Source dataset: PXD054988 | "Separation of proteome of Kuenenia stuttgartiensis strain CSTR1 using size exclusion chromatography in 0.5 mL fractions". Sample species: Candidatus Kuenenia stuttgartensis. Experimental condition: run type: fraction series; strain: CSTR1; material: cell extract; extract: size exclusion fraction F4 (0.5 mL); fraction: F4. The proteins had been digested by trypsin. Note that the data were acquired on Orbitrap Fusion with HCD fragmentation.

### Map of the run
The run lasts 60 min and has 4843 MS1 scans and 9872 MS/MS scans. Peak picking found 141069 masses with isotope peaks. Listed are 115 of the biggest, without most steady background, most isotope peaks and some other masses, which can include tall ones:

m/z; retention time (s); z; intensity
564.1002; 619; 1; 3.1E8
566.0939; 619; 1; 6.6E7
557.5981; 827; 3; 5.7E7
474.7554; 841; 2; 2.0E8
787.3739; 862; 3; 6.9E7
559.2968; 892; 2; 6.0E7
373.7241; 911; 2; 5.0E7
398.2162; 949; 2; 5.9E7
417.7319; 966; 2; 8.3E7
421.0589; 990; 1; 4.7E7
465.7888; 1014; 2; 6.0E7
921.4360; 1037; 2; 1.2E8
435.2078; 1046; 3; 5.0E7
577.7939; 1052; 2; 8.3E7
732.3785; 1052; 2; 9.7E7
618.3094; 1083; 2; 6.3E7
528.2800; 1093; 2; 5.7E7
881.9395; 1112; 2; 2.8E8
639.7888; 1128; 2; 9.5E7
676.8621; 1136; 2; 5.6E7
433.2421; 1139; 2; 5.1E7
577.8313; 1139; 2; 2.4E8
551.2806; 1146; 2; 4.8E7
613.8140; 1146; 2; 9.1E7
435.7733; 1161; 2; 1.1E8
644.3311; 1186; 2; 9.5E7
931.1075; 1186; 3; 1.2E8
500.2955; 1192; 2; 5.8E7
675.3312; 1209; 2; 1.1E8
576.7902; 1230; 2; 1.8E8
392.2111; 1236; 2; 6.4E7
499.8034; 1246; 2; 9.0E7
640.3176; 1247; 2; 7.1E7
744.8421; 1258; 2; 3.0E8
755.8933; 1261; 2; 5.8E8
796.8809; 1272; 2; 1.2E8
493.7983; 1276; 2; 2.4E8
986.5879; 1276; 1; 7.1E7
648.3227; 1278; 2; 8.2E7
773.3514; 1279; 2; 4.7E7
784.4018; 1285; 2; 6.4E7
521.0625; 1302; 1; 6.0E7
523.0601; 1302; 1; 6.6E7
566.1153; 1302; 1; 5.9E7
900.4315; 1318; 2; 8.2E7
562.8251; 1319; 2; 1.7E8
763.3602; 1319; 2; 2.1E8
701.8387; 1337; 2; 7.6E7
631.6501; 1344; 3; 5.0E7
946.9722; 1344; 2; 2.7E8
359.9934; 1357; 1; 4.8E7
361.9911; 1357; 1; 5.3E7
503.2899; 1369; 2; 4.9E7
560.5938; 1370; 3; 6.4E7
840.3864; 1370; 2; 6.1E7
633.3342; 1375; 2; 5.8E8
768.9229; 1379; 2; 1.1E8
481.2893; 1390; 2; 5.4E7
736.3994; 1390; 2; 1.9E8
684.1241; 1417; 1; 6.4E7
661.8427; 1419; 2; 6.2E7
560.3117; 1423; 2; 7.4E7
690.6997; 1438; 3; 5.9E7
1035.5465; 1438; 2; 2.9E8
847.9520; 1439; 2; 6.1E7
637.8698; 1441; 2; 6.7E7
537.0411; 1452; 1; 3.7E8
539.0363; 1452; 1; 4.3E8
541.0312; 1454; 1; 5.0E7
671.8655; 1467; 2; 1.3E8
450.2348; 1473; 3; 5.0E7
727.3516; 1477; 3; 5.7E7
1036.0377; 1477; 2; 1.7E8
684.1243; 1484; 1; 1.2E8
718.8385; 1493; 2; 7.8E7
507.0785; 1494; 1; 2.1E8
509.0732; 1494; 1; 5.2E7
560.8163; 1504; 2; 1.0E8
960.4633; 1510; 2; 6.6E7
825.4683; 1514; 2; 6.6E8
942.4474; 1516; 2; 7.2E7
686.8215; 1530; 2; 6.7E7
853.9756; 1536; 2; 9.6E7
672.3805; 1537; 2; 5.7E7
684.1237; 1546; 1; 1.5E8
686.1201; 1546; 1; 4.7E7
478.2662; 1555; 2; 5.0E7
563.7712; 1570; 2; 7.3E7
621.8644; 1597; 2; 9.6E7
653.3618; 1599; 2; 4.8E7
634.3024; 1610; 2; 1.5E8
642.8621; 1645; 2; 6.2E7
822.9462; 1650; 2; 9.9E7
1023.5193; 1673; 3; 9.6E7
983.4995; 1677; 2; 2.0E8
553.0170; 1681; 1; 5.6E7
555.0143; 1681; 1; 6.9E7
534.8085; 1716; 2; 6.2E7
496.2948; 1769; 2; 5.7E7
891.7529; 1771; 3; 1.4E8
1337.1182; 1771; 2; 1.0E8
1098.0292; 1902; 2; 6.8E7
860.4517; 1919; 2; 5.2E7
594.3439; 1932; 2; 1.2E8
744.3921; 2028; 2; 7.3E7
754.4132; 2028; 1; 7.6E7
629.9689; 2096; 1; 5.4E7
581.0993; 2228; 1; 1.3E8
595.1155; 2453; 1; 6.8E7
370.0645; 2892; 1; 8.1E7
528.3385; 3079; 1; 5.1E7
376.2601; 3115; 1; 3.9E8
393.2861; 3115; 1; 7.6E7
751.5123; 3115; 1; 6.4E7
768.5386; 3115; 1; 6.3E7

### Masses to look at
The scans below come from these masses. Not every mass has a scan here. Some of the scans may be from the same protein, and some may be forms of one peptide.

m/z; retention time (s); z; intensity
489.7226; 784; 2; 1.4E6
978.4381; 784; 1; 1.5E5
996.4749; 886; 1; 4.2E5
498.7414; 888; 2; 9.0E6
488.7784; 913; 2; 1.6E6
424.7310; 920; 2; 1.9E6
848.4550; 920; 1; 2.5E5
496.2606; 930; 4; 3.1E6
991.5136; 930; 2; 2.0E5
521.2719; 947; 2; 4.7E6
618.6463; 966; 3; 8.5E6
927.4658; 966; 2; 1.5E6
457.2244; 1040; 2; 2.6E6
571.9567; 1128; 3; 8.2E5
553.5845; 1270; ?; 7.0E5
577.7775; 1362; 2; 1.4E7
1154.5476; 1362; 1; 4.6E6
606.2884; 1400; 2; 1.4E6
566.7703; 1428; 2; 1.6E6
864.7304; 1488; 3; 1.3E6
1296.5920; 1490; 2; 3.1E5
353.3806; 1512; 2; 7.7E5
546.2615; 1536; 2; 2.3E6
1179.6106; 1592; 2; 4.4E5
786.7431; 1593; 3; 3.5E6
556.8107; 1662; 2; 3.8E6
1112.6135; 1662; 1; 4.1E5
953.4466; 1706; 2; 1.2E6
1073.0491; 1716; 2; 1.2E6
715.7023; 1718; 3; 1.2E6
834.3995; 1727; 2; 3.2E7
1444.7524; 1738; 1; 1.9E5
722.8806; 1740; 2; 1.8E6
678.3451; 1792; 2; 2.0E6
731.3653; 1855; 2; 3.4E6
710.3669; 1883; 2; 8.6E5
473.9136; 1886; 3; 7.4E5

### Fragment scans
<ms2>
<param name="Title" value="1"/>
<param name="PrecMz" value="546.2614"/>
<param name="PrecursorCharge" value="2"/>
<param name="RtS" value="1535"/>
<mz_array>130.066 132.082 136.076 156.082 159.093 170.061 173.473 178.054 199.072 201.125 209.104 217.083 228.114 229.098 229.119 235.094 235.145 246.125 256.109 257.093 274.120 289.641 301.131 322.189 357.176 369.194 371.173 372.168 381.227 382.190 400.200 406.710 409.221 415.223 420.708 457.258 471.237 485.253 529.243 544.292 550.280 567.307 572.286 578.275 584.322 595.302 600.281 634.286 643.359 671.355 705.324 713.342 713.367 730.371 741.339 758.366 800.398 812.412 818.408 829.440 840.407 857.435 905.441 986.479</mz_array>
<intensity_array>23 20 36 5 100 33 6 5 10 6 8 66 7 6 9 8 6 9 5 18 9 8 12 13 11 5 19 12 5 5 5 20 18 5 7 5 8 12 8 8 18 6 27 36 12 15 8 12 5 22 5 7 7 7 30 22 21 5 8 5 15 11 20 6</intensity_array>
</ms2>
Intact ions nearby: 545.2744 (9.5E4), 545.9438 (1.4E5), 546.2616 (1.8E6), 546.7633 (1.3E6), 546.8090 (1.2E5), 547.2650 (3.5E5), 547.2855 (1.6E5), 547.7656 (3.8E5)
Peak assignments: 235.094 y_2 | 634.286 y_5 | 705.324 y_6 | 818.408 y_7 | 905.441 y_8 | 274.120 b_2 | 595.302 b_5 | 758.366 b_6 | 857.435 b_7 | 986.479 b_8 | 217.083 y_2-H2O | 800.398 y_7-H2O | 256.109 b_2-H2O | 369.194 b_3-H2O | 246.125 a_2 | 567.307 a_5 | 730.371 a_6 | 829.440 a_7 | 322.189 LAH internal | 372.168 AHY internal | 400.200 HYV internal | 409.221 SLAH internal | 471.237 AHYV internal | 485.253 LAHY internal | 529.243 HYVE internal | 136.076 imm. Y | 159.093 imm. W
First choice: WSLAHYVES
Assignment confidence: firm, 99%
Protein: Hypothetical (Diheme) protein (KsCSTR_07910, Q1PZE8, Kuenenia stuttgartiensis)

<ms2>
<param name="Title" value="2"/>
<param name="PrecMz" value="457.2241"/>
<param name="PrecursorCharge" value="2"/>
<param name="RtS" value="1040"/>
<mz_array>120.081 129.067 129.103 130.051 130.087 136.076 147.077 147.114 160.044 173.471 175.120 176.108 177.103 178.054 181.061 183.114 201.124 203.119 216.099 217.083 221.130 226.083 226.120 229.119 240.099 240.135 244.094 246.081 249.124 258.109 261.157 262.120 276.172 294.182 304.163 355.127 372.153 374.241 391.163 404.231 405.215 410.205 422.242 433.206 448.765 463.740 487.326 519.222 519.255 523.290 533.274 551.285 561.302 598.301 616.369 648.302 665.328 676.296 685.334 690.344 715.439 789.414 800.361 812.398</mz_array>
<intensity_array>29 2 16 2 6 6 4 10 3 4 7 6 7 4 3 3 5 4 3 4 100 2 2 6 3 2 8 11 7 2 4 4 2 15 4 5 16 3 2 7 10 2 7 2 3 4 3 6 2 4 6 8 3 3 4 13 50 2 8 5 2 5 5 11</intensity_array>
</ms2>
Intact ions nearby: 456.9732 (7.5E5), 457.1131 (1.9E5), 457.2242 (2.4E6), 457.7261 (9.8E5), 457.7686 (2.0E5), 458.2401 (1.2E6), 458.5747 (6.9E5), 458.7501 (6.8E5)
Peak assignments: 147.114 y_1 | 294.182 y_2 | 422.242 y_3 | 551.285 y_4 | 665.328 y_5 | 812.398 y_6 | 249.124 b_2 | 129.103 y_1-H2O | 130.087 y_1-NH3 | 276.172 y_2-H2O | 404.231 y_3-H2O | 405.215 y_3-NH3 | 533.274 y_4-H2O | 648.302 y_5-NH3 | 221.130 a_2 | 216.099 NE-CO internal | 226.083 NE-H2O internal | 240.099 EQ-H2O internal | 244.094 NE internal | 258.109 EQ internal | 262.120 FN internal | 372.153 NEQ internal | 391.163 FNE internal | 519.222 FNEQ internal | 120.081 imm. F
First choice: TFNEQFK
Assignment confidence: firm, 99%
Protein: Hypothetical (Diheme) protein (KsCSTR_07910, Q1PZE8, Kuenenia stuttgartiensis)

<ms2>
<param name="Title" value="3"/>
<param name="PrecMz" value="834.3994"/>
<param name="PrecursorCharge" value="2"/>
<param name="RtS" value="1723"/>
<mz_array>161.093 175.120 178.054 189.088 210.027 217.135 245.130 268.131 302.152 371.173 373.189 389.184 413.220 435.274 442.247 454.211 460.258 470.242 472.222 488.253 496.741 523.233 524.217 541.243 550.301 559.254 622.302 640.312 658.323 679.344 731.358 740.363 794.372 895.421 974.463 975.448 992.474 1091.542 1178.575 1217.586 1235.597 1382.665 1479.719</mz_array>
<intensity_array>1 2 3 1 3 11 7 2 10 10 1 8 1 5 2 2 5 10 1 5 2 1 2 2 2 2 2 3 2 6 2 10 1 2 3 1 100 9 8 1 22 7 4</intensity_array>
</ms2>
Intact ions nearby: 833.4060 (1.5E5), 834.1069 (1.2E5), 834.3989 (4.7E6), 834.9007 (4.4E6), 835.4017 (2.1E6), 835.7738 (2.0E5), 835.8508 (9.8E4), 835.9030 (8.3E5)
Peak assignments: 175.120 y_1 | 435.274 y_3 | 550.301 y_4 | 679.344 y_5 | 794.372 y_6 | 895.421 y_7 | 992.474 y_8 | 496.741 y_8++ | 1091.542 y_9 | 1178.575 y_10 | 1235.597 y_11 | 1382.665 y_12 | 1479.719 y_13 | 740.363 y_13++ | 189.088 b_2 | 974.463 y_8-H2O | 975.448 y_8-NH3 | 1217.586 y_11-H2O | 731.358 y_13-H2O++ | 268.131 b_3-H2O | 472.222 b_5-H2O | 559.254 b_6-H2O | 658.323 b_7-H2O | 161.093 a_2 | 217.135 PF-CO internal | 245.130 PF internal | 302.152 PFG internal | 389.184 PFGS internal | 488.253 PFGSV internal
First choice: STPFGSVPTDEDLFR
Assignment confidence: firm, 99%
Protein: Hypothetical (Diheme) protein (KsCSTR_07910, Q1PZE8, Kuenenia stuttgartiensis)

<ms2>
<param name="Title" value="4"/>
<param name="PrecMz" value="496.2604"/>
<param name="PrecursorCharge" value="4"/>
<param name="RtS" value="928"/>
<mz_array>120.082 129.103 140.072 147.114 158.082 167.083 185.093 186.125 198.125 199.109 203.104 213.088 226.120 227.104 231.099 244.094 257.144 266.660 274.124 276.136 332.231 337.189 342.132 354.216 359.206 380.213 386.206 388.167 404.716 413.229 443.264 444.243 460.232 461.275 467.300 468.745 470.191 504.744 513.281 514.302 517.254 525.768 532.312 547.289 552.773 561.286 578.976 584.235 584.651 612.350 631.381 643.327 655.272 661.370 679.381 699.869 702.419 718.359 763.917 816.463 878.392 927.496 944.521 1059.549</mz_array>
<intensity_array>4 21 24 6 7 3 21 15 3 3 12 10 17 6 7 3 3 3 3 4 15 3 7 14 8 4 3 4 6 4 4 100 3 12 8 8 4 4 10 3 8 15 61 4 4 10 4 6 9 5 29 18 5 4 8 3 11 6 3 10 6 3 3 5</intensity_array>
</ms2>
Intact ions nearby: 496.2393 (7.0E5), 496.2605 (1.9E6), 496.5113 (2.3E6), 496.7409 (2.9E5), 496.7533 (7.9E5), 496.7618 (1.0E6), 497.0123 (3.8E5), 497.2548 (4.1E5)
Peak assignments: 147.114 y_1 | 332.231 y_3 | 461.275 y_4 | 532.312 y_5 | 266.660 y_5++ | 631.381 y_6 | 702.419 y_7 | 816.463 y_8 | 944.521 y_9 | 1059.549 y_10 | 643.327 y_12++ | 699.869 y_13++ | 763.917 y_14++ | 584.651 y_16+++ | 231.099 b_2 | 129.103 y_1-H2O | 443.264 y_4-H2O | 514.302 y_5-H2O | 927.496 y_9-NH3 | 213.088 b_2-H2O | 679.381 b_6-H2O | 203.104 a_2 | 186.125 GK internal | 198.125 PQ-CO internal | 199.109 TP internal | 226.120 PQ internal | 227.104 PE internal | 244.094 DQ internal | 342.132 PED internal | 354.216 PQK internal | 386.206 AEGK internal | 467.300 PQKL internal | 470.191 PEDQ internal | 584.235 PEDQN internal | 655.272 PEDQNA internal
First choice: ETPQKLPEDQNAVAEGKK
Assignment confidence: firm, 99%
Protein: Hypothetical (Diheme) protein (KsCSTR_07910, Q1PZE8, Kuenenia stuttgartiensis)

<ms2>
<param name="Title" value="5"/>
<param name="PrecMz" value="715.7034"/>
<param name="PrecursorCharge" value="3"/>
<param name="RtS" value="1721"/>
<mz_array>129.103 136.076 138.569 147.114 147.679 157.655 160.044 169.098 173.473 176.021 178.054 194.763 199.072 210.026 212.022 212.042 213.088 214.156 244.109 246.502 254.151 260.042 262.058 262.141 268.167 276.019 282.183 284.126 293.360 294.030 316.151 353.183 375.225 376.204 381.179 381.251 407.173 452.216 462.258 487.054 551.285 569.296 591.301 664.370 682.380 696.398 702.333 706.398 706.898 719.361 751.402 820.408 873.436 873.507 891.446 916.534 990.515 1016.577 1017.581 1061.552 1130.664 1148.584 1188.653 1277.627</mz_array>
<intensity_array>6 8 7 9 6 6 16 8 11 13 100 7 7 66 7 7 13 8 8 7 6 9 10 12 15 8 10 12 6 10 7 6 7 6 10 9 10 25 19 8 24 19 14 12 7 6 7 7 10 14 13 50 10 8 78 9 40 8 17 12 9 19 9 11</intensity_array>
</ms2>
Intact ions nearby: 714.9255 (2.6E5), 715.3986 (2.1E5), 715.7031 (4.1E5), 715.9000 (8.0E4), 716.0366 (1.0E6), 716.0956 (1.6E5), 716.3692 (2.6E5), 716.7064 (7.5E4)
Peak assignments: 147.114 y_1 | 262.141 y_2 | 375.225 y_3 | 462.258 y_4 | 591.301 y_5 | 719.361 y_6 | 820.408 y_7 | 891.446 y_8 | 990.515 y_9 | 1061.552 y_10 | 1148.584 y_11 | 1277.627 y_12 | 569.296 b_6 | 682.380 b_7 | 129.103 y_1-H2O | 702.333 y_6-NH3 | 873.436 y_8-H2O | 213.088 b_2-H2O | 284.126 b_3-H2O | 381.179 b_4-H2O | 452.216 b_5-H2O | 551.285 b_6-H2O | 664.370 b_7-H2O | 751.402 b_8-H2O | 169.098 AP internal | 268.167 PAV internal | 316.151 SVE internal | 381.251 PAVL internal
First choice: ETAPAVLSVESAVATQESIDK
Assignment confidence: firm, 99%
Protein: Hypothetical (Diheme) protein (KsCSTR_07910, Q1PZE8, Kuenenia stuttgartiensis)

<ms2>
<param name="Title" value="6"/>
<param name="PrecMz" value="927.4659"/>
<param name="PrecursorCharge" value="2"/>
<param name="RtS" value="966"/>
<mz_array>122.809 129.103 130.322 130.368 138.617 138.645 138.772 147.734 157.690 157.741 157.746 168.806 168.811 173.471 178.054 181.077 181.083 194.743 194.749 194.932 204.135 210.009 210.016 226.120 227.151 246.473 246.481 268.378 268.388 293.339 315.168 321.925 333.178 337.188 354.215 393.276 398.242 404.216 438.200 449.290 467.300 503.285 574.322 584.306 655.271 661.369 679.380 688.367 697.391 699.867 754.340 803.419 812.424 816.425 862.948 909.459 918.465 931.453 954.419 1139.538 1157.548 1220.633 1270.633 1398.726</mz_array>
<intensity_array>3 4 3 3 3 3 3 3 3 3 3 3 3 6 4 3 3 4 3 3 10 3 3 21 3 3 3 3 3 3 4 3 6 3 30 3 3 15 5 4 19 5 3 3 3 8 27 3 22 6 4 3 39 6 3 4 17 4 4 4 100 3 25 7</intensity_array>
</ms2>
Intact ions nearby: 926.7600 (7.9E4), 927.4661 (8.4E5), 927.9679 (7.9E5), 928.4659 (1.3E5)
Compared with scan 4, the neutral mass is about 128.10 Da lighter. Shifted by that mass: that scan's y_3 to 204.135 (y_2 here), y_4 to 333.178 (y_3 here), y_5 to 404.216 (y_4 here), y_6 to 503.285 (y_5 here), y_7 to 574.322 (y_6 here).
Peak assignments: 204.135 y_2 | 333.178 y_3 | 404.216 y_4 | 503.285 y_5 | 574.322 y_6 | 688.367 y_7 | 816.425 y_8 | 931.453 y_9 | 1157.548 y_11 | 1270.633 y_12 | 1398.726 y_13 | 699.867 y_13++ | 812.424 y_15++ | 862.948 y_16++ | 584.306 b_5 | 697.391 b_6 | 129.103 y_1-H2O | 315.168 y_3-H2O | 1139.538 y_11-H2O | 803.419 y_15-H2O++ | 438.200 b_4-H2O | 679.380 b_6-H2O | 918.465 p-H2O++ | 226.120 PQ internal | 354.215 PQK internal | 467.300 PQKL internal | 655.271 PEDQNA internal
First choice: ETPQKLPEDQNAVAEGK
Assignment confidence: firm, 99%
Protein: Hypothetical (Diheme) protein (KsCSTR_07910, Q1PZE8, Kuenenia stuttgartiensis)

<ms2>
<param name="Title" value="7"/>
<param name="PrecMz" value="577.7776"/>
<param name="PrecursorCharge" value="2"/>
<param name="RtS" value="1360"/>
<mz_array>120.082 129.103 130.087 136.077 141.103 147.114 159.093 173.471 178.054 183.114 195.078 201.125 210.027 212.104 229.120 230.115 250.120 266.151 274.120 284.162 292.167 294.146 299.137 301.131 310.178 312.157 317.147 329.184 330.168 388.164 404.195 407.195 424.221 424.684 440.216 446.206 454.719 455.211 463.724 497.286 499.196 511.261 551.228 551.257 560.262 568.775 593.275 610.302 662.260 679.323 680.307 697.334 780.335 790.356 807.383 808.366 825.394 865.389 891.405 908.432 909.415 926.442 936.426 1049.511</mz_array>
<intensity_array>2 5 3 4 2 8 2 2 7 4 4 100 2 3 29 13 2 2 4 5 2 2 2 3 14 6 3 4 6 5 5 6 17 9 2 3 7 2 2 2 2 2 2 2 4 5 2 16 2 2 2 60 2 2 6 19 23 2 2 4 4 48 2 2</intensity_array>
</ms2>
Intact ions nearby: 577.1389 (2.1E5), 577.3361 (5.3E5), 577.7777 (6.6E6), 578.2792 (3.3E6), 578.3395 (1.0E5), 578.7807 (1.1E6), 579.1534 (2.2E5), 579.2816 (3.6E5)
Peak assignments: 147.114 y_1 | 310.178 y_2 | 424.221 y_3 | 610.302 y_4 | 697.334 y_5 | 825.394 y_6 | 926.442 y_7 | 463.724 y_7++ | 229.120 b_2 | 330.168 b_3 | 129.103 y_1-H2O | 130.087 y_1-NH3 | 292.167 y_2-H2O | 407.195 y_3-NH3 | 593.275 y_4-NH3 | 679.323 y_5-H2O | 680.307 y_5-NH3 | 807.383 y_6-H2O | 808.366 y_6-NH3 | 404.195 y_6-H2O++ | 908.432 y_7-H2O | 909.415 y_7-NH3 | 454.719 y_7-H2O++ | 455.211 y_7-NH3++ | 511.261 y_8-H2O++ | 312.157 b_3-H2O | 440.216 b_4-H2O | 201.125 a_2 | 568.775 p-H2O++ | 212.104 TQ-H2O internal | 230.115 TQ internal | 274.120 SW internal | 299.137 TQS-H2O internal | 301.131 WN internal | 317.147 TQS internal | 388.164 SWN internal | 551.228 SWNY internal | 136.077 imm. Y | 159.093 imm. W
First choice: DLTQSWNYK
Assignment confidence: firm, 99%
Protein: Hypothetical (Diheme) protein (KsCSTR_07910, Q1PZE8, Kuenenia stuttgartiensis)

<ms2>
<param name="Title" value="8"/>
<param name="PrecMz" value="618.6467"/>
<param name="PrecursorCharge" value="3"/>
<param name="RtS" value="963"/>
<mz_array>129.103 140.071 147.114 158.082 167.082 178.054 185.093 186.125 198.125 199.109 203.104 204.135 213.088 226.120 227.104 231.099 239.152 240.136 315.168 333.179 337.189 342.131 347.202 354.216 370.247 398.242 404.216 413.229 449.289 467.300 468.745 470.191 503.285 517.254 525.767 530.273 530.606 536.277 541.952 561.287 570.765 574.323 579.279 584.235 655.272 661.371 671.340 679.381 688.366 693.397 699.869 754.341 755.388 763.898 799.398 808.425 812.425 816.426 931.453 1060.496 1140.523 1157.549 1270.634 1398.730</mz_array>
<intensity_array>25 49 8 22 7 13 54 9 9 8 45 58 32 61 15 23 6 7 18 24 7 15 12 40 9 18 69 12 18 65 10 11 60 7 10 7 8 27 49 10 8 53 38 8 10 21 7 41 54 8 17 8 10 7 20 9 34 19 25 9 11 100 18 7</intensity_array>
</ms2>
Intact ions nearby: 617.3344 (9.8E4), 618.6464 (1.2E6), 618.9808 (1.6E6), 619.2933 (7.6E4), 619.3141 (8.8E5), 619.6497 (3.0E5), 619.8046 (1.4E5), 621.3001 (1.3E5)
Same neutral mass as scan 6, in a different charge state and at about the same time. The peaks in common include that scan's y_7, y_8, y_9, y_11, y_12, y_13, y_13++ and y_15++.
Peak assignments: 147.114 y_1 | 204.135 y_2 | 333.179 y_3 | 404.216 y_4 | 503.285 y_5 | 574.323 y_6 | 688.366 y_7 | 816.426 y_8 | 931.453 y_9 | 1060.496 y_10 | 1157.549 y_11 | 579.279 y_11++ | 1270.634 y_12 | 1398.730 y_13 | 699.869 y_13++ | 763.898 y_14++ | 812.425 y_15++ | 541.952 y_15+++ | 231.099 b_2 | 129.103 y_1-H2O | 186.125 y_2-H2O | 315.168 y_3-H2O | 671.340 y_7-NH3 | 799.398 y_8-NH3 | 1140.523 y_11-NH3 | 570.765 y_11-NH3++ | 755.388 y_14-NH3++ | 213.088 b_2-H2O | 679.381 b_6-H2O | 203.104 a_2 | 198.125 PQ-CO internal | 199.109 TP internal | 226.120 PQ internal | 227.104 PE internal | 342.131 PED internal | 354.216 PQK internal | 370.247 QKL internal | 467.300 PQKL internal | 470.191 PEDQ internal | 584.235 PEDQN internal | 655.272 PEDQNA internal | 693.397 PQKLPE internal
First choice: ETPQKLPEDQNAVAEGK
Assignment confidence: firm, 99%
Protein: Hypothetical (Diheme) protein (KsCSTR_07910, Q1PZE8, Kuenenia stuttgartiensis)

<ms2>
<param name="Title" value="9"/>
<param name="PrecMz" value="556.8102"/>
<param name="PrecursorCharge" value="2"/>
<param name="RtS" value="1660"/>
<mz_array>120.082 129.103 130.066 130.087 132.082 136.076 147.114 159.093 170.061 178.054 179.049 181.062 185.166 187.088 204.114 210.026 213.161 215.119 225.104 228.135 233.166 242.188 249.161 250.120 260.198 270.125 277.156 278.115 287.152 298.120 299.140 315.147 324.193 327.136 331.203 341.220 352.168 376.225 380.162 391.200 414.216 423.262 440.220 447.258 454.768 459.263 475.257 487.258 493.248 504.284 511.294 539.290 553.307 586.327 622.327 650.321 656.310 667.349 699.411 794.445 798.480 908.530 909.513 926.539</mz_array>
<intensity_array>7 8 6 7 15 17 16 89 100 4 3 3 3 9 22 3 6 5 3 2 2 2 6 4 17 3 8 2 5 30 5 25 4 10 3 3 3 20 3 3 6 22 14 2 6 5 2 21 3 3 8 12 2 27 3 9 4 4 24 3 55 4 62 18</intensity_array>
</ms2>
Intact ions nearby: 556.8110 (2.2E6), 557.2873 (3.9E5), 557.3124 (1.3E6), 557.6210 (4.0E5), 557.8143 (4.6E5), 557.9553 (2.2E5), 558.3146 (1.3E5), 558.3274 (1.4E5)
Peak assignments: 147.114 y_1 | 260.198 y_2 | 423.262 y_3 | 586.327 y_4 | 699.411 y_5 | 798.480 y_6 | 926.539 y_7 | 315.147 b_2 | 414.216 b_3 | 129.103 y_1-H2O | 130.087 y_1-NH3 | 242.188 y_2-H2O | 909.513 y_7-NH3 | 298.120 b_2-NH3 | 287.152 a_2 | 185.166 VI-CO internal | 213.161 VI internal | 228.135 QV internal | 249.161 IY-CO internal | 277.156 IY internal | 299.140 YY-CO internal | 327.136 YY internal | 341.220 QVI internal | 376.225 VIY internal | 440.220 IYY internal | 504.284 QVIY internal | 539.290 VIYY internal | 553.307 IYYI internal | 136.076 imm. Y | 159.093 imm. W
First choice: WQVIYYIK
Assignment confidence: firm, 99%
Protein: Hypothetical (Diheme) protein (KsCSTR_07910, Q1PZE8, Kuenenia stuttgartiensis)

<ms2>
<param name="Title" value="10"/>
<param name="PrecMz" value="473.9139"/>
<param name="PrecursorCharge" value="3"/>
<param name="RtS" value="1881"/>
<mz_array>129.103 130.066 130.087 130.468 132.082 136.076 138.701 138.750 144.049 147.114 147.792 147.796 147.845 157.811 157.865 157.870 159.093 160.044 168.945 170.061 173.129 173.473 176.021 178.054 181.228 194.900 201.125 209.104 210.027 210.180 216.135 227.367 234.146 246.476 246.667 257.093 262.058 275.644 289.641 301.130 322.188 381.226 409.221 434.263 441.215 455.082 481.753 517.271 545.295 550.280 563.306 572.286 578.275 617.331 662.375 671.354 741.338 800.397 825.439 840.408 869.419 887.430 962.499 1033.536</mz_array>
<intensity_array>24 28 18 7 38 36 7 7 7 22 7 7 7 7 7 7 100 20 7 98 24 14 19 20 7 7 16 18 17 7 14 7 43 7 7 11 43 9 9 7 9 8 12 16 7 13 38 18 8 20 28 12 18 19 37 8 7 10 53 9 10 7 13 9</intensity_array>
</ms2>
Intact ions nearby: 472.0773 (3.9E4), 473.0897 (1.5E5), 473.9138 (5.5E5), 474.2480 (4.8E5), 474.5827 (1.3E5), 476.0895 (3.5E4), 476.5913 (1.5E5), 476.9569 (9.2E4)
Against scan 1, the neutral mass is about 328.21 Da heavier. Shifted by that mass: scan 1's y_2 to 563.306 (y_5 here), y_5 to 962.499 (y_8 here), y_6 to 1033.536 (y_9 here).
Peak assignments: 147.114 y_1 | 234.146 y_2 | 434.263 y_4 | 563.306 y_5 | 662.375 y_6 | 825.439 y_7 | 962.499 y_8 | 481.753 y_8++ | 1033.536 y_9 | 517.271 y_9++ | 617.331 y_11++ | 129.103 y_1-H2O | 130.087 y_1-NH3 | 216.135 y_2-H2O | 545.295 y_5-H2O | 173.129 SL-CO internal | 201.125 SL internal | 209.104 AH internal | 301.130 HY internal | 322.188 LAH internal | 409.221 SLAH internal | 136.076 imm. Y | 159.093 imm. W
First choice: WSLAHYVESLSK
Assignment confidence: firm, 99%
Protein: Hypothetical (Diheme) protein (KsCSTR_07910, Q1PZE8, Kuenenia stuttgartiensis)

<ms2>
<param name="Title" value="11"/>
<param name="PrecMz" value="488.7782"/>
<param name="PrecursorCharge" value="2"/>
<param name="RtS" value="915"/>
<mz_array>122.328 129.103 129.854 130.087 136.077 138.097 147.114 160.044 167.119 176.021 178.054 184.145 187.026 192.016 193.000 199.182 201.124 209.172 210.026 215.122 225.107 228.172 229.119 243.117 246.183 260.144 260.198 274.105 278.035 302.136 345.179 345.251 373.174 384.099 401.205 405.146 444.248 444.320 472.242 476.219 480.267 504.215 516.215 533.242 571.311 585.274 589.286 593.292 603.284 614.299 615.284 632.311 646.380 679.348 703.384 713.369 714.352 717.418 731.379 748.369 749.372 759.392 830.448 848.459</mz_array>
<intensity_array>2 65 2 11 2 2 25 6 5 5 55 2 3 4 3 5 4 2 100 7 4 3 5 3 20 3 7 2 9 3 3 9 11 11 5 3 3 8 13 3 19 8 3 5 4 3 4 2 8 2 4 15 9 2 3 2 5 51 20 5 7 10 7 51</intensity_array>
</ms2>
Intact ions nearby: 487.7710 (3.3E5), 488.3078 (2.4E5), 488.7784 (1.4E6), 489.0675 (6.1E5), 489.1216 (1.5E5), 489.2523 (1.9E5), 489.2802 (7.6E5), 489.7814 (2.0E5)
Peak assignments: 147.114 y_1 | 246.183 y_2 | 345.251 y_3 | 444.320 y_4 | 646.380 y_6 | 717.418 y_7 | 848.459 y_8 | 260.144 b_2 | 533.242 b_5 | 632.311 b_6 | 731.379 b_7 | 830.448 b_8 | 129.103 y_1-H2O | 130.087 y_1-NH3 | 228.172 y_2-H2O | 243.117 b_2-NH3 | 516.215 b_5-NH3 | 614.299 b_6-H2O | 615.284 b_6-NH3 | 713.369 b_7-H2O | 714.352 b_7-NH3 | 703.384 a_7 | 480.267 p-NH3++ | 274.105 ASD internal | 302.136 SDV internal | 373.174 ASDV internal | 401.205 SDVV internal | 405.146 MASD internal
First choice: KMASDVVVK
Assignment confidence: firm, 99%
Protein: Hypothetical (Diheme) protein (KsCSTR_07910, Q1PZE8, Kuenenia stuttgartiensis)

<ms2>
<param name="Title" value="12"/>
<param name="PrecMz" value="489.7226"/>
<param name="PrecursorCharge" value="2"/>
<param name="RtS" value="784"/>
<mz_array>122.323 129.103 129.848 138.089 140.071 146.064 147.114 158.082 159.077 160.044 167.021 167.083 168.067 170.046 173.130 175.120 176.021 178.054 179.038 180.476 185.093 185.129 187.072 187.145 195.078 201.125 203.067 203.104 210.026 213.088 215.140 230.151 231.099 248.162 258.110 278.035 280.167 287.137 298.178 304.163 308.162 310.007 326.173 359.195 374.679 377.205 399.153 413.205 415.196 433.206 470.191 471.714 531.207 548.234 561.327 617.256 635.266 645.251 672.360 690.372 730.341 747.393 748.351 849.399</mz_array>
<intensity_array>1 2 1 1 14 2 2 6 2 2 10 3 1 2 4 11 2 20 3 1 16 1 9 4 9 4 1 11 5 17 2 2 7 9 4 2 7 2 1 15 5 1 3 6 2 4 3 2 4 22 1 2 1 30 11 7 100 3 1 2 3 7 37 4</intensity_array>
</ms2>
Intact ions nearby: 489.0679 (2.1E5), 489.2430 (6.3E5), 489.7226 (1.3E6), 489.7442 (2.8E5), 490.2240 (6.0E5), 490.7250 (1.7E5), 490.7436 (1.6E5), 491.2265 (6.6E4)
Peak assignments: 175.120 y_1 | 304.163 y_2 | 433.206 y_3 | 548.234 y_4 | 635.266 y_5 | 748.351 y_6 | 374.679 y_6++ | 849.399 y_7 | 231.099 b_2 | 287.137 y_2-NH3 | 415.196 y_3-H2O | 531.207 y_4-NH3 | 617.256 y_5-H2O | 730.341 y_6-H2O | 213.088 b_2-H2O | 326.173 b_3-H2O | 413.205 b_4-H2O | 203.104 a_2 | 173.130 LS-CO internal | 187.145 TL-CO internal | 201.125 LS internal | 203.067 SD internal | 215.140 TL internal
First choice: ETLSDEER
Assignment confidence: firm, 99%
Protein: Hypothetical (Diheme) protein (KsCSTR_07910, Q1PZE8, Kuenenia stuttgartiensis)

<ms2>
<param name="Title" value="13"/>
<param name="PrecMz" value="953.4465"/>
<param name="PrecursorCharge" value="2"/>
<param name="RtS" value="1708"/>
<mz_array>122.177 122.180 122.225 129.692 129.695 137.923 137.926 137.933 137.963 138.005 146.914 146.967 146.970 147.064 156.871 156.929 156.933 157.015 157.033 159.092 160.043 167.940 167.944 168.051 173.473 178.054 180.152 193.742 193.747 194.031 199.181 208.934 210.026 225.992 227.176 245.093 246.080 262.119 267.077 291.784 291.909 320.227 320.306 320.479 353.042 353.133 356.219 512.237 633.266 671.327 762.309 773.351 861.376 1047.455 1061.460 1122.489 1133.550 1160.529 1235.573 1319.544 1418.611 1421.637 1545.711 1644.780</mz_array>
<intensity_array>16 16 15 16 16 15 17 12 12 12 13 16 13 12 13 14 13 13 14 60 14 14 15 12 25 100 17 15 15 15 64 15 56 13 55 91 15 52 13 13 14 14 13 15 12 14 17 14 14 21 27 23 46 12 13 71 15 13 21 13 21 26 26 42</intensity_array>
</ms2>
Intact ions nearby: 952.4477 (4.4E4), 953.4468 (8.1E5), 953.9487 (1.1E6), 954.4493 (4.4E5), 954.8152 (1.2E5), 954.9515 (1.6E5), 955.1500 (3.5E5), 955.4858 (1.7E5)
Peak assignments: 262.119 y_2 | 773.351 y_7 | 1122.489 y_10 | 1235.573 y_11 | 1421.637 y_13 | 227.176 b_2 | 356.219 b_3 | 671.327 b_6 | 1133.550 b_10 | 1545.711 b_14 | 1644.780 b_15 | 199.181 a_2 | 512.237 PADEV internal | 633.266 PDHPAD internal | 159.092 imm. W
First choice: LLEEGELPDHPADEVWG
Assignment confidence: firm, 99%
Protein: Hypothetical (Diheme) protein (KsCSTR_07910, Q1PZE8, Kuenenia stuttgartiensis)

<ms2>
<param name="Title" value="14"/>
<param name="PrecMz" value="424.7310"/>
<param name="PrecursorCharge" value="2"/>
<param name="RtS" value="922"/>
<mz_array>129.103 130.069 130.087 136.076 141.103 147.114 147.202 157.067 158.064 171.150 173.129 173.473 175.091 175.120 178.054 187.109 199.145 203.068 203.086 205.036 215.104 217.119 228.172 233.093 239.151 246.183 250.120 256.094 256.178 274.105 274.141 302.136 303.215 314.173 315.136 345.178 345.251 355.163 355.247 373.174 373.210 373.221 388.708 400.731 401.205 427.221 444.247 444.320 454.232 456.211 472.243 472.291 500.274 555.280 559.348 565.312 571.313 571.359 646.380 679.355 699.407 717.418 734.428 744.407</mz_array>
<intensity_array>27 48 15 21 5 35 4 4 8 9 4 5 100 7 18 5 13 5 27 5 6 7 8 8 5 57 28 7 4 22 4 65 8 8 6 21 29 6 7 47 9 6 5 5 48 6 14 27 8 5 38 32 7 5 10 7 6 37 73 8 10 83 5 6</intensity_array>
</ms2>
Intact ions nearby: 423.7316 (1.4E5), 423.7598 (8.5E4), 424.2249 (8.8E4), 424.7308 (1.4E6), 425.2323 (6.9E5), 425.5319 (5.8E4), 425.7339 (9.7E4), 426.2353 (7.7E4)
Compared with scan 11, the neutral mass is about 128.09 Da lighter. The peaks in common include that scan's y_1, y_2, y_3, y_4, y_6 and y_7.
Peak assignments: 147.114 y_1 | 246.183 y_2 | 345.251 y_3 | 444.320 y_4 | 559.348 y_5 | 646.380 y_6 | 717.418 y_7 | 203.086 b_2 | 129.103 y_1-H2O | 130.087 y_1-NH3 | 228.172 y_2-H2O | 699.407 y_7-H2O | 175.091 a_2 | 256.094 ASD-H2O internal | 274.105 ASD internal | 302.136 SDV internal | 314.173 DVV internal | 373.174 ASDV internal | 401.205 SDVV internal
First choice: MASDVVVK
Assignment confidence: firm, 99%
Protein: Hypothetical (Diheme) protein (KsCSTR_07910, Q1PZE8, Kuenenia stuttgartiensis)

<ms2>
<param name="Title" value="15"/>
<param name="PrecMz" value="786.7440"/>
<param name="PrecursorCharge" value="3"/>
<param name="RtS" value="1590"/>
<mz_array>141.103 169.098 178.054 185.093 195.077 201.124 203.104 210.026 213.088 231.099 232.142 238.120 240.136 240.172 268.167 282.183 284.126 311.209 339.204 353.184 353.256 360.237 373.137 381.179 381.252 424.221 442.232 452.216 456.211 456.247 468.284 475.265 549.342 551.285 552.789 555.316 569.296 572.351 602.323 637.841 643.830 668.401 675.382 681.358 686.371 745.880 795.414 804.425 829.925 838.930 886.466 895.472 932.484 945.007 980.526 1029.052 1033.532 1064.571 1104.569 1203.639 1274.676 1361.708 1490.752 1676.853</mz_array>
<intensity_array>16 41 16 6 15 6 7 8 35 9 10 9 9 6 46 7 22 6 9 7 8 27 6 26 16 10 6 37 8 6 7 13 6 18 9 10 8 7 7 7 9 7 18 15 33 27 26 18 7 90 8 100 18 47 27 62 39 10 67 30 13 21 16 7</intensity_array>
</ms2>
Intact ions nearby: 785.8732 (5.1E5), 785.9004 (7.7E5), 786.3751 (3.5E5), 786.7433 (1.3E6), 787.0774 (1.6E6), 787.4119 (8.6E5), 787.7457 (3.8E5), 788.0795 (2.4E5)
Against scan 5, the neutral mass is about 213.12 Da heavier. Shared peaks include scan 5's b_6. Moved by the same mass: scan 5's y_1 to 360.237 (y_3 here), y_2 to 475.265 (y_4 here), y_4 to 675.382 (y_6 here), y_5 to 804.425 (y_7 here), y_6 to 932.484 (y_8 here).
Peak assignments: 232.142 y_2 | 360.237 y_3 | 475.265 y_4 | 675.382 y_6 | 804.425 y_7 | 932.484 y_8 | 1033.532 y_9 | 1104.569 y_10 | 552.789 y_10++ | 1203.639 y_11 | 602.323 y_11++ | 1274.676 y_12 | 637.841 y_12++ | 1361.708 y_13 | 681.358 y_13++ | 1490.752 y_14 | 745.880 y_14++ | 795.414 y_15++ | 1676.853 y_16 | 838.930 y_16++ | 895.472 y_17++ | 945.007 y_18++ | 980.526 y_19++ | 1029.052 y_20++ | 686.371 y_20+++ | 1064.571 y_21++ | 231.099 b_2 | 569.296 b_6 | 829.925 y_16-H2O++ | 886.466 y_17-H2O++ | 213.088 b_2-H2O | 284.126 b_3-H2O | 381.179 b_4-H2O | 452.216 b_5-H2O | 551.285 b_6-H2O | 203.104 a_2 | 141.103 AP-CO internal | 169.098 AP internal | 201.124 LS internal | 240.136 APA internal | 268.167 PAV internal | 339.204 APAV internal | 381.252 PAVL internal | 468.284 PAVLS internal
First choice: ETAPAVLSVESAVATQESIDKGR
Assignment confidence: firm, 99%
Protein: Hypothetical (Diheme) protein (KsCSTR_07910, Q1PZE8, Kuenenia stuttgartiensis)

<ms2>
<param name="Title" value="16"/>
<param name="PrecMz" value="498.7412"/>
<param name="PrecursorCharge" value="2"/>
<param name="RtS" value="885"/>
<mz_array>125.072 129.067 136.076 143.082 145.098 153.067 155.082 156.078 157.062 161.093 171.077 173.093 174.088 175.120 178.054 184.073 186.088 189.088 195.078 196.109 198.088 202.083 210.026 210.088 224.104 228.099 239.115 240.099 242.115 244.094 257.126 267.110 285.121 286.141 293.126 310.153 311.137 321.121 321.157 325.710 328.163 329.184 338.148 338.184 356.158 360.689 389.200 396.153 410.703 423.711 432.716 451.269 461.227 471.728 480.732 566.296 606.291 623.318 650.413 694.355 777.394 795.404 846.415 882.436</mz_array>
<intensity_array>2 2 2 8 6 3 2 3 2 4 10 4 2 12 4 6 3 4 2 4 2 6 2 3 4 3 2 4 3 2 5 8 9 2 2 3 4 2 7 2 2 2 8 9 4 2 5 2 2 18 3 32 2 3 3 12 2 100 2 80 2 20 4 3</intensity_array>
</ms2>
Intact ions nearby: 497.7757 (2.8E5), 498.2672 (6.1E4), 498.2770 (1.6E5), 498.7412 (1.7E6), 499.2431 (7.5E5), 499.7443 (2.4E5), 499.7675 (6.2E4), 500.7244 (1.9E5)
Peak assignments: 175.120 y_1 | 338.184 y_2 | 451.269 y_3 | 566.296 y_4 | 623.318 y_5 | 694.355 y_6 | 795.404 y_7 | 882.436 y_8 | 202.083 b_3 | 321.157 y_2-NH3 | 606.291 y_5-NH3 | 777.394 y_7-H2O | 389.200 y_7-H2O++ | 432.716 y_8-H2O++ | 461.227 y_9-H2O++ | 184.073 b_3-H2O | 285.121 b_4-H2O | 356.158 b_5-H2O | 174.088 a_3 | 129.067 AG internal | 145.098 TA-CO internal | 155.082 TA-H2O internal | 161.093 ST-CO internal | 171.077 ST-H2O internal | 173.093 TA internal | 189.088 ST internal | 244.094 AGD internal | 286.141 GDI internal | 136.076 imm. Y
First choice: GGSTAGDIYR
Assignment confidence: firm, 99%
Protein: Hypothetical (Diheme) protein (KsCSTR_07910, Q1PZE8, Kuenenia stuttgartiensis)

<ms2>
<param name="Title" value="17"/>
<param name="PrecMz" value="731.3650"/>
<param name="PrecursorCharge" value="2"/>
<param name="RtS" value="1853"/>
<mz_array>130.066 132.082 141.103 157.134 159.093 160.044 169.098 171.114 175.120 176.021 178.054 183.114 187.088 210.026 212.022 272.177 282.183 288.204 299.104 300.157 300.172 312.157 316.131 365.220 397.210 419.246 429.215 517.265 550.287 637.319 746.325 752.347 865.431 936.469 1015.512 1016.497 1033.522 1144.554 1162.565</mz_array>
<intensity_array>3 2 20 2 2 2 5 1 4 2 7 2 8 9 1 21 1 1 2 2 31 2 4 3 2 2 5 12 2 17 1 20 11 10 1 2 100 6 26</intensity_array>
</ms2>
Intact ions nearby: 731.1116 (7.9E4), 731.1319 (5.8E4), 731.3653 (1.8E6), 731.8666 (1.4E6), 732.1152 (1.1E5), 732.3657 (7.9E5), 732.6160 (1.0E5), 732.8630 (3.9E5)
Peak assignments: 175.120 y_1 | 288.204 y_2 | 419.246 y_3 | 550.287 y_4 | 637.319 y_5 | 752.347 y_6 | 865.431 y_7 | 936.469 y_8 | 1033.522 y_9 | 517.265 y_9++ | 1162.565 y_10 | 300.172 b_2 | 429.215 b_3 | 1015.512 y_9-H2O | 1016.497 y_9-NH3 | 1144.554 y_10-H2O | 272.177 a_2 | 141.103 PA-CO internal | 169.098 PA internal | 282.183 PAI internal | 300.157 AID internal | 316.131 WE internal | 397.210 PAID internal | 159.093 imm. W
First choice: LWEPAIDSMMIR
Assignment confidence: firm, 99%
Protein: Hypothetical (Diheme) protein (KsCSTR_07910, Q1PZE8, Kuenenia stuttgartiensis)

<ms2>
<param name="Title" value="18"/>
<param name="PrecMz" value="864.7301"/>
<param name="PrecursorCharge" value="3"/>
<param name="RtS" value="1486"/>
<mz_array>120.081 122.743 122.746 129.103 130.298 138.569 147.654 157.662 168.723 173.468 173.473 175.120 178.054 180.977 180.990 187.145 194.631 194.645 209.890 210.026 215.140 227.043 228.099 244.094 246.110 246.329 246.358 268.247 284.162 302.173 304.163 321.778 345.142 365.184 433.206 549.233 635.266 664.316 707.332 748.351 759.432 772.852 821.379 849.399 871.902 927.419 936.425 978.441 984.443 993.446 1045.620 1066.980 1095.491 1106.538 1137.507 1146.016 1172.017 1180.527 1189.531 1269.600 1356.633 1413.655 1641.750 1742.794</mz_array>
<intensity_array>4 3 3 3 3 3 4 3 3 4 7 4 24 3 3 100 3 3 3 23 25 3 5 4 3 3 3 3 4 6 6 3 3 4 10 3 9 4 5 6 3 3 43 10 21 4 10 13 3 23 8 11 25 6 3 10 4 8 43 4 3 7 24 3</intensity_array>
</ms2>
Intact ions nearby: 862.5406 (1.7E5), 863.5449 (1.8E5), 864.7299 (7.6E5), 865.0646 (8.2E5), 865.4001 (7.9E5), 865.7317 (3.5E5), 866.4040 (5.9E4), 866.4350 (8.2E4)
Relative to scan 12, this peptide measures about 1613.74 Da heavier. Shared peaks include that scan's y_1, y_2, y_3, y_5, y_6 and y_7.
Peak assignments: 175.120 y_1 | 304.163 y_2 | 433.206 y_3 | 635.266 y_5 | 748.351 y_6 | 849.399 y_7 | 978.441 y_8 | 1106.538 y_9 | 1269.600 y_10 | 1356.633 y_11 | 1413.655 y_12 | 707.332 y_12++ | 772.852 y_13++ | 1641.750 y_14 | 821.379 y_14++ | 1742.794 y_15 | 871.902 y_15++ | 936.425 y_16++ | 993.446 y_17++ | 1066.980 y_18++ | 1095.491 y_19++ | 1146.016 y_20++ | 1189.531 y_21++ | 215.140 b_2 | 302.173 b_3 | 927.419 y_16-H2O++ | 984.443 y_17-H2O++ | 1137.507 y_20-NH3++ | 1180.527 y_21-H2O++ | 284.162 b_3-H2O | 187.145 a_2 | 228.099 STG-H2O internal | 244.094 NE internal | 246.110 STG internal | 345.142 NET internal | 664.316 PMGSYK internal | 120.081 imm. F
First choice: TISTGFNETPMGSYKETLSDEER
Assignment confidence: firm, 99%
Protein: Hypothetical (Diheme) protein (KsCSTR_07910, Q1PZE8, Kuenenia stuttgartiensis)

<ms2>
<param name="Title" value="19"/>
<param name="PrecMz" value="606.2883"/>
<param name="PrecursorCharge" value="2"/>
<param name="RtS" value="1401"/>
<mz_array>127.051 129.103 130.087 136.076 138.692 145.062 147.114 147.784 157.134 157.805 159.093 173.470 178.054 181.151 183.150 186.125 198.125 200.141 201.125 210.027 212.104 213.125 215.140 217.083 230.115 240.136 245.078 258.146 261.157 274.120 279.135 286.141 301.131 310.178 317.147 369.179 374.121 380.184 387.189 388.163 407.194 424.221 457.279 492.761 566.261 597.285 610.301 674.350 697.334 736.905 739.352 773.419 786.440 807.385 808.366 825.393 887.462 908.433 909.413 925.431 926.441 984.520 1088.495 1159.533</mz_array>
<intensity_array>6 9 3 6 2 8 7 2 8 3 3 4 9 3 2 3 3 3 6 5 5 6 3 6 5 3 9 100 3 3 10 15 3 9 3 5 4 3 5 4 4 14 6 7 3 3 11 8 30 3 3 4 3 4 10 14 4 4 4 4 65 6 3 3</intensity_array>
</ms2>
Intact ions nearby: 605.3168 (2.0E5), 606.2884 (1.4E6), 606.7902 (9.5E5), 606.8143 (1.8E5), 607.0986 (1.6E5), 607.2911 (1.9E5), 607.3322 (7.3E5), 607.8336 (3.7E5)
Against scan 7, the neutral mass is about 57.02 Da heavier. Recurring here: that scan's y_1, y_2, y_3, y_4, y_5, y_6 and y_7. Moved by the same mass: that scan's b_2 to 286.141, b_3 to 387.189.
Peak assignments: 147.114 y_1 | 310.178 y_2 | 424.221 y_3 | 610.301 y_4 | 697.334 y_5 | 825.393 y_6 | 926.441 y_7 | 286.141 b_2 | 387.189 b_3 | 129.103 y_1-H2O | 130.087 y_1-NH3 | 407.194 y_3-NH3 | 807.385 y_6-H2O | 808.366 y_6-NH3 | 908.433 y_7-H2O | 909.413 y_7-NH3 | 369.179 b_3-H2O | 145.062 a_1 | 258.146 a_2 | 597.285 p-H2O++ | 212.104 TQ-H2O internal | 215.140 LT internal | 230.115 TQ internal | 274.120 SW internal | 301.131 WN internal | 317.147 TQS internal | 388.163 SWN internal | 136.076 imm. Y | 159.093 imm. W
First choice: [+57.0215]-DLTQSWNYK
Assignment confidence: tentative, 55%
Competing matches: D[+57.0215]LTQSWNYK (speculative, 10%)
Protein: Hypothetical (Diheme) protein (KsCSTR_07910, Q1PZE8, Kuenenia stuttgartiensis), if the peptide is right

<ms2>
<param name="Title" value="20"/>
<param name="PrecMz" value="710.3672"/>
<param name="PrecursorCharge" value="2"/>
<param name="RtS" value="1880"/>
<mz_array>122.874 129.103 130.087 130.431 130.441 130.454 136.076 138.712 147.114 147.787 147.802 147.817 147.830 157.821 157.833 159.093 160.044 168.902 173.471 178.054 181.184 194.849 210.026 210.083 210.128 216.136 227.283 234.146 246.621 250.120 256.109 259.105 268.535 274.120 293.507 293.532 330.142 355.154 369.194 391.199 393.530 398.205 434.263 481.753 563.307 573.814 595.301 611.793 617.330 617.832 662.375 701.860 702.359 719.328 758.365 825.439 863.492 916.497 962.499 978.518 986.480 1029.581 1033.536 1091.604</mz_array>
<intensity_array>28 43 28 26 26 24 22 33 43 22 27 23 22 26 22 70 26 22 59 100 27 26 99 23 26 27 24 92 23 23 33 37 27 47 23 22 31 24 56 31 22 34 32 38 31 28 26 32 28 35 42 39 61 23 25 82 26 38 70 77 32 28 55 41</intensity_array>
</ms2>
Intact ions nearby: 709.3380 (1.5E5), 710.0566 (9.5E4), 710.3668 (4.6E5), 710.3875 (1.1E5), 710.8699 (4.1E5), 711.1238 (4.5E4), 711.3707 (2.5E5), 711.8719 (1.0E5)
Same neutral mass as scan 10, in a different charge state and at about the same time. Shared peaks include that scan's y_4, y_5, y_6, y_7, y_8, y_8++, y_9 and y_11++.
Peak assignments: 147.114 y_1 | 234.146 y_2 | 434.263 y_4 | 563.307 y_5 | 662.375 y_6 | 825.439 y_7 | 962.499 y_8 | 481.753 y_8++ | 1033.536 y_9 | 573.814 y_10++ | 617.330 y_11++ | 274.120 b_2 | 595.301 b_5 | 758.365 b_6 | 986.480 b_8 | 129.103 y_1-H2O | 130.087 y_1-NH3 | 216.136 y_2-H2O | 256.109 b_2-H2O | 369.194 b_3-H2O | 701.860 p-NH3++ | 136.076 imm. Y | 159.093 imm. W | 617.832 y_11++ isotope | 702.359 p-NH3++ isotope
First choice: WSLAHYVESLSK
Assignment confidence: firm, 99%
Protein: Hypothetical (Diheme) protein (KsCSTR_07910, Q1PZE8, Kuenenia stuttgartiensis)
Likely also present: SGNALDFDDLLIK (2+, m/z 710.87): 259.105 b_3 | 330.142 b_4 | 863.492 y_7 | 978.518 y_8 | 1091.604 y_9

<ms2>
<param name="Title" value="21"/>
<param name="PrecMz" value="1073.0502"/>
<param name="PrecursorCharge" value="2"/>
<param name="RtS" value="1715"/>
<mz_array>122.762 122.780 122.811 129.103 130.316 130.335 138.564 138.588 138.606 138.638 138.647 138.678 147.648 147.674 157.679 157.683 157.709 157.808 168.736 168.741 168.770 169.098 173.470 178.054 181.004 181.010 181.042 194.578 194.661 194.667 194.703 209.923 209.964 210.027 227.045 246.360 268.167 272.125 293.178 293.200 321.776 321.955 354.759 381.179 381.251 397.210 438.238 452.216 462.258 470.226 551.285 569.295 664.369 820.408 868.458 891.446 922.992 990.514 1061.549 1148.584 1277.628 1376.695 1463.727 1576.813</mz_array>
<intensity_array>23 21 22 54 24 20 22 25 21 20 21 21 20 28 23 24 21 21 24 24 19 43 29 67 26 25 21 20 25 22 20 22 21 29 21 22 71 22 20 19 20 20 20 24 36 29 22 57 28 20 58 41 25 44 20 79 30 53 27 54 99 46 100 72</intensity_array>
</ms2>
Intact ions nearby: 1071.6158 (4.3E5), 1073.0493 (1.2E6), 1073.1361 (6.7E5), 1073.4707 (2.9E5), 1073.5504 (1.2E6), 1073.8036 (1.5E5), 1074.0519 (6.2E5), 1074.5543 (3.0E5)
The same neutral mass as scan 5, at another charge and at about the same time. Recurring here: that scan's b_6, y_4, y_7, y_8, y_9, y_10, y_11 and y_12.
Peak assignments: 462.258 y_4 | 820.408 y_7 | 891.446 y_8 | 990.514 y_9 | 1061.549 y_10 | 1148.584 y_11 | 1277.628 y_12 | 1376.695 y_13 | 1463.727 y_14 | 1576.813 y_15 | 470.226 b_5 | 569.295 b_6 | 129.103 y_1-H2O | 381.179 b_4-H2O | 452.216 b_5-H2O | 551.285 b_6-H2O | 664.369 b_7-H2O | 169.098 AP internal | 268.167 PAV internal | 381.251 PAVL internal
First choice: ETAPAVLSVESAVATQESIDK
Assignment confidence: firm, 99%
Protein: Hypothetical (Diheme) protein (KsCSTR_07910, Q1PZE8, Kuenenia stuttgartiensis)

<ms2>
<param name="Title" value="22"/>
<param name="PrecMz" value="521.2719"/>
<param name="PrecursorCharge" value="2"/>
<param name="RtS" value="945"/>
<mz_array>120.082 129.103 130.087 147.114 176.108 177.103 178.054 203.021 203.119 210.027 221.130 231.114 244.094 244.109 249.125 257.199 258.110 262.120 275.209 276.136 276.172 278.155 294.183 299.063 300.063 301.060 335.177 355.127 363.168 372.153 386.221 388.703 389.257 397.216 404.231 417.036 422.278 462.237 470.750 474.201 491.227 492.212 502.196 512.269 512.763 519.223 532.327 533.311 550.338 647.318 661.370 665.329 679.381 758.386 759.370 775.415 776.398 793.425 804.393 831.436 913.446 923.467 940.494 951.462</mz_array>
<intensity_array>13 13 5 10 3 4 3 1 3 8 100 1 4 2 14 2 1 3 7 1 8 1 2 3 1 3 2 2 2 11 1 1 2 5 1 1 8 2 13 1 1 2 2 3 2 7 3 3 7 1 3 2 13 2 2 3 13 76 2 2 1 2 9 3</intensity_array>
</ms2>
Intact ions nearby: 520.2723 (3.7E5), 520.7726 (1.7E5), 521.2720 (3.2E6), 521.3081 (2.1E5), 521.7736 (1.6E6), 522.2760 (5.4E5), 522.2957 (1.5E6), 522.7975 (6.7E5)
Relative to scan 2, the neutral mass is about 128.10 Da heavier. Recurring here: scan 2's b_2 and y_1. Shifted by that mass: scan 2's y_2 to 422.278 (y_3 here), y_3 to 550.338 (y_4 here), y_4 to 679.381 (y_5 here), y_5 to 793.425 (y_6 here), y_6 to 940.494 (y_7 here).
Peak assignments: 147.114 y_1 | 275.209 y_2 | 422.278 y_3 | 550.338 y_4 | 679.381 y_5 | 793.425 y_6 | 397.216 y_6++ | 940.494 y_7 | 470.750 y_7++ | 249.125 b_2 | 363.168 b_3 | 492.212 b_4 | 129.103 y_1-H2O | 130.087 y_1-NH3 | 257.199 y_2-H2O | 532.327 y_4-H2O | 533.311 y_4-NH3 | 661.370 y_5-H2O | 775.415 y_6-H2O | 776.398 y_6-NH3 | 388.703 y_6-NH3++ | 923.467 y_7-NH3 | 462.237 y_7-NH3++ | 231.114 b_2-H2O | 474.201 b_4-H2O | 221.130 a_2 | 335.177 a_3 | 512.269 p-H2O++ | 512.763 p-NH3++ | 244.094 NE internal | 258.110 EQ internal | 262.120 FN internal | 276.136 QF internal | 276.172 FK internal | 372.153 NEQ internal | 404.231 QFK internal | 519.223 FNEQ internal | 120.082 imm. F
First choice: TFNEQFKK
Assignment confidence: firm, 99%
Protein: Hypothetical (Diheme) protein (KsCSTR_07910, Q1PZE8, Kuenenia stuttgartiensis)

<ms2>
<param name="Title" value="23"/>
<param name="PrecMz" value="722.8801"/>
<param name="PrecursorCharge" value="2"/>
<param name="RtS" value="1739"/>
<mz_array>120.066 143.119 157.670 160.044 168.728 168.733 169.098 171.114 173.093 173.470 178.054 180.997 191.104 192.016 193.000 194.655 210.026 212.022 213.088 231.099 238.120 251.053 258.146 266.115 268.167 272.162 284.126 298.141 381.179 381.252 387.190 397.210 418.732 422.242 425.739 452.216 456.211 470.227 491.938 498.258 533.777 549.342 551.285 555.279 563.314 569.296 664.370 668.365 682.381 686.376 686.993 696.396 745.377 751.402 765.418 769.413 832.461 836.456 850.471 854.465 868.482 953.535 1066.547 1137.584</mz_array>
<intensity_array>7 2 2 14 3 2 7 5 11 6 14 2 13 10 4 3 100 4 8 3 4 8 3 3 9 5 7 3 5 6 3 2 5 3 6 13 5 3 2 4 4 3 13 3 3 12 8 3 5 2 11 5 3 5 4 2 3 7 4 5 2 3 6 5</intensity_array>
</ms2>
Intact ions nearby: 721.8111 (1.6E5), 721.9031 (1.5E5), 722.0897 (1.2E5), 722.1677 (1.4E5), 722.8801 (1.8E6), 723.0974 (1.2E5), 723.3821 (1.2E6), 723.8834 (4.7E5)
Compared with scan 21, the neutral mass is about 700.34 Da lighter. Recurring here: that scan's b_5 and b_6. Shifted by that mass: that scan's y_7 to 120.066 (y_1 here), y_8 to 191.104 (y_2 here).
Peak assignments: 120.066 y_1 | 191.104 y_2 | 231.099 b_2 | 470.227 b_5 | 569.296 b_6 | 682.381 b_7 | 769.413 b_8 | 868.482 b_9 | 173.093 y_2-H2O | 272.162 y_3-H2O | 745.377 y_8-H2O | 213.088 b_2-H2O | 284.126 b_3-H2O | 381.179 b_4-H2O | 452.216 b_5-H2O | 551.285 b_6-H2O | 664.370 b_7-H2O | 751.402 b_8-H2O | 850.471 b_9-H2O | 1066.547 b_11-H2O | 1137.584 b_12-H2O | 258.146 SAV internal | 268.167 PAV internal | 381.252 PAVL internal | 387.190 VESA internal
First choice: ETAPAVLSVESAVAT
Assignment confidence: firm, 99%
Protein: Hypothetical (Diheme) protein (KsCSTR_07910, Q1PZE8, Kuenenia stuttgartiensis)

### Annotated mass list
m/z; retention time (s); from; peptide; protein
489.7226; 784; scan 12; ETLSDEER; Hypothetical (Diheme) protein (Q1PZE8)
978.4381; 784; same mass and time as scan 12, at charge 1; ETLSDEER; Hypothetical (Diheme) protein (Q1PZE8)
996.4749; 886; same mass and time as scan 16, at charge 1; GGSTAGDIYR; Hypothetical (Diheme) protein (Q1PZE8)
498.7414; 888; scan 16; GGSTAGDIYR; Hypothetical (Diheme) protein (Q1PZE8)
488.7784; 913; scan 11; KMASDVVVK; Hypothetical (Diheme) protein (Q1PZE8)
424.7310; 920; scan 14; MASDVVVK; Hypothetical (Diheme) protein (Q1PZE8)
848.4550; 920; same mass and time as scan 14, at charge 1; MASDVVVK; Hypothetical (Diheme) protein (Q1PZE8)
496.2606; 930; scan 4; ETPQKLPEDQNAVAEGKK; Hypothetical (Diheme) protein (Q1PZE8)
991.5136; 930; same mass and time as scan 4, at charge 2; ETPQKLPEDQNAVAEGKK; Hypothetical (Diheme) protein (Q1PZE8)
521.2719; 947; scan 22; TFNEQFKK; Hypothetical (Diheme) protein (Q1PZE8)
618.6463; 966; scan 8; ETPQKLPEDQNAVAEGK; Hypothetical (Diheme) protein (Q1PZE8)
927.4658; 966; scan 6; ETPQKLPEDQNAVAEGK; Hypothetical (Diheme) protein (Q1PZE8)
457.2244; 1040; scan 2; TFNEQFK; Hypothetical (Diheme) protein (Q1PZE8)
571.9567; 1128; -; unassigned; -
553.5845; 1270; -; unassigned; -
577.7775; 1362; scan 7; DLTQSWNYK; Hypothetical (Diheme) protein (Q1PZE8)
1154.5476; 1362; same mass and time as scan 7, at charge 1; DLTQSWNYK; Hypothetical (Diheme) protein (Q1PZE8)
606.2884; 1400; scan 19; [+57.0215]-DLTQSWNYK (uncertain); Hypothetical (Diheme) protein (Q1PZE8), if the peptide is right
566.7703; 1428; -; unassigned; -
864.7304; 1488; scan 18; TISTGFNETPMGSYKETLSDEER; Hypothetical (Diheme) protein (Q1PZE8)
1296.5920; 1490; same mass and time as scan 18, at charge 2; TISTGFNETPMGSYKETLSDEER; Hypothetical (Diheme) protein (Q1PZE8)
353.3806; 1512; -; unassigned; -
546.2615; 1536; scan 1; WSLAHYVES; Hypothetical (Diheme) protein (Q1PZE8)
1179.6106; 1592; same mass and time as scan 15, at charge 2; ETAPAVLSVESAVATQESIDKGR; Hypothetical (Diheme) protein (Q1PZE8)
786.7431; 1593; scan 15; ETAPAVLSVESAVATQESIDKGR; Hypothetical (Diheme) protein (Q1PZE8)
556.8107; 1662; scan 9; WQVIYYIK; Hypothetical (Diheme) protein (Q1PZE8)
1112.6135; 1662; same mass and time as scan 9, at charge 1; WQVIYYIK; Hypothetical (Diheme) protein (Q1PZE8)
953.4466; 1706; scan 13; LLEEGELPDHPADEVWG; Hypothetical (Diheme) protein (Q1PZE8)
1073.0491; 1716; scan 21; ETAPAVLSVESAVATQESIDK; Hypothetical (Diheme) protein (Q1PZE8)
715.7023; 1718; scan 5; ETAPAVLSVESAVATQESIDK; Hypothetical (Diheme) protein (Q1PZE8)
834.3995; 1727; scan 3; STPFGSVPTDEDLFR; Hypothetical (Diheme) protein (Q1PZE8)
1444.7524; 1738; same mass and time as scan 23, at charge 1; ETAPAVLSVESAVAT; Hypothetical (Diheme) protein (Q1PZE8)
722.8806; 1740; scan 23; ETAPAVLSVESAVAT; Hypothetical (Diheme) protein (Q1PZE8)
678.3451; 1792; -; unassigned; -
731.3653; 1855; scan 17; LWEPAIDSMMIR; Hypothetical (Diheme) protein (Q1PZE8)
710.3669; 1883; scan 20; WSLAHYVESLSK; Hypothetical (Diheme) protein (Q1PZE8)
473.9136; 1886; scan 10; WSLAHYVESLSK; Hypothetical (Diheme) protein (Q1PZE8)

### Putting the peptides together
- Scans 1, 2, 3, 4, 5, 6, 7, 8, 9, 10, 11, 12, 13, 14, 15, 16, 17, 18, 20, 21, 22 and 23: 19 peptides of Hypothetical (Diheme) protein (KsCSTR_07910, Q1PZE8, Kuenenia stuttgartiensis). These scans cover residues 45-62, 102-116, 139-177, 215-277, 280-296 and 315-326 of its 535 residues. Scan 19 may belong here too.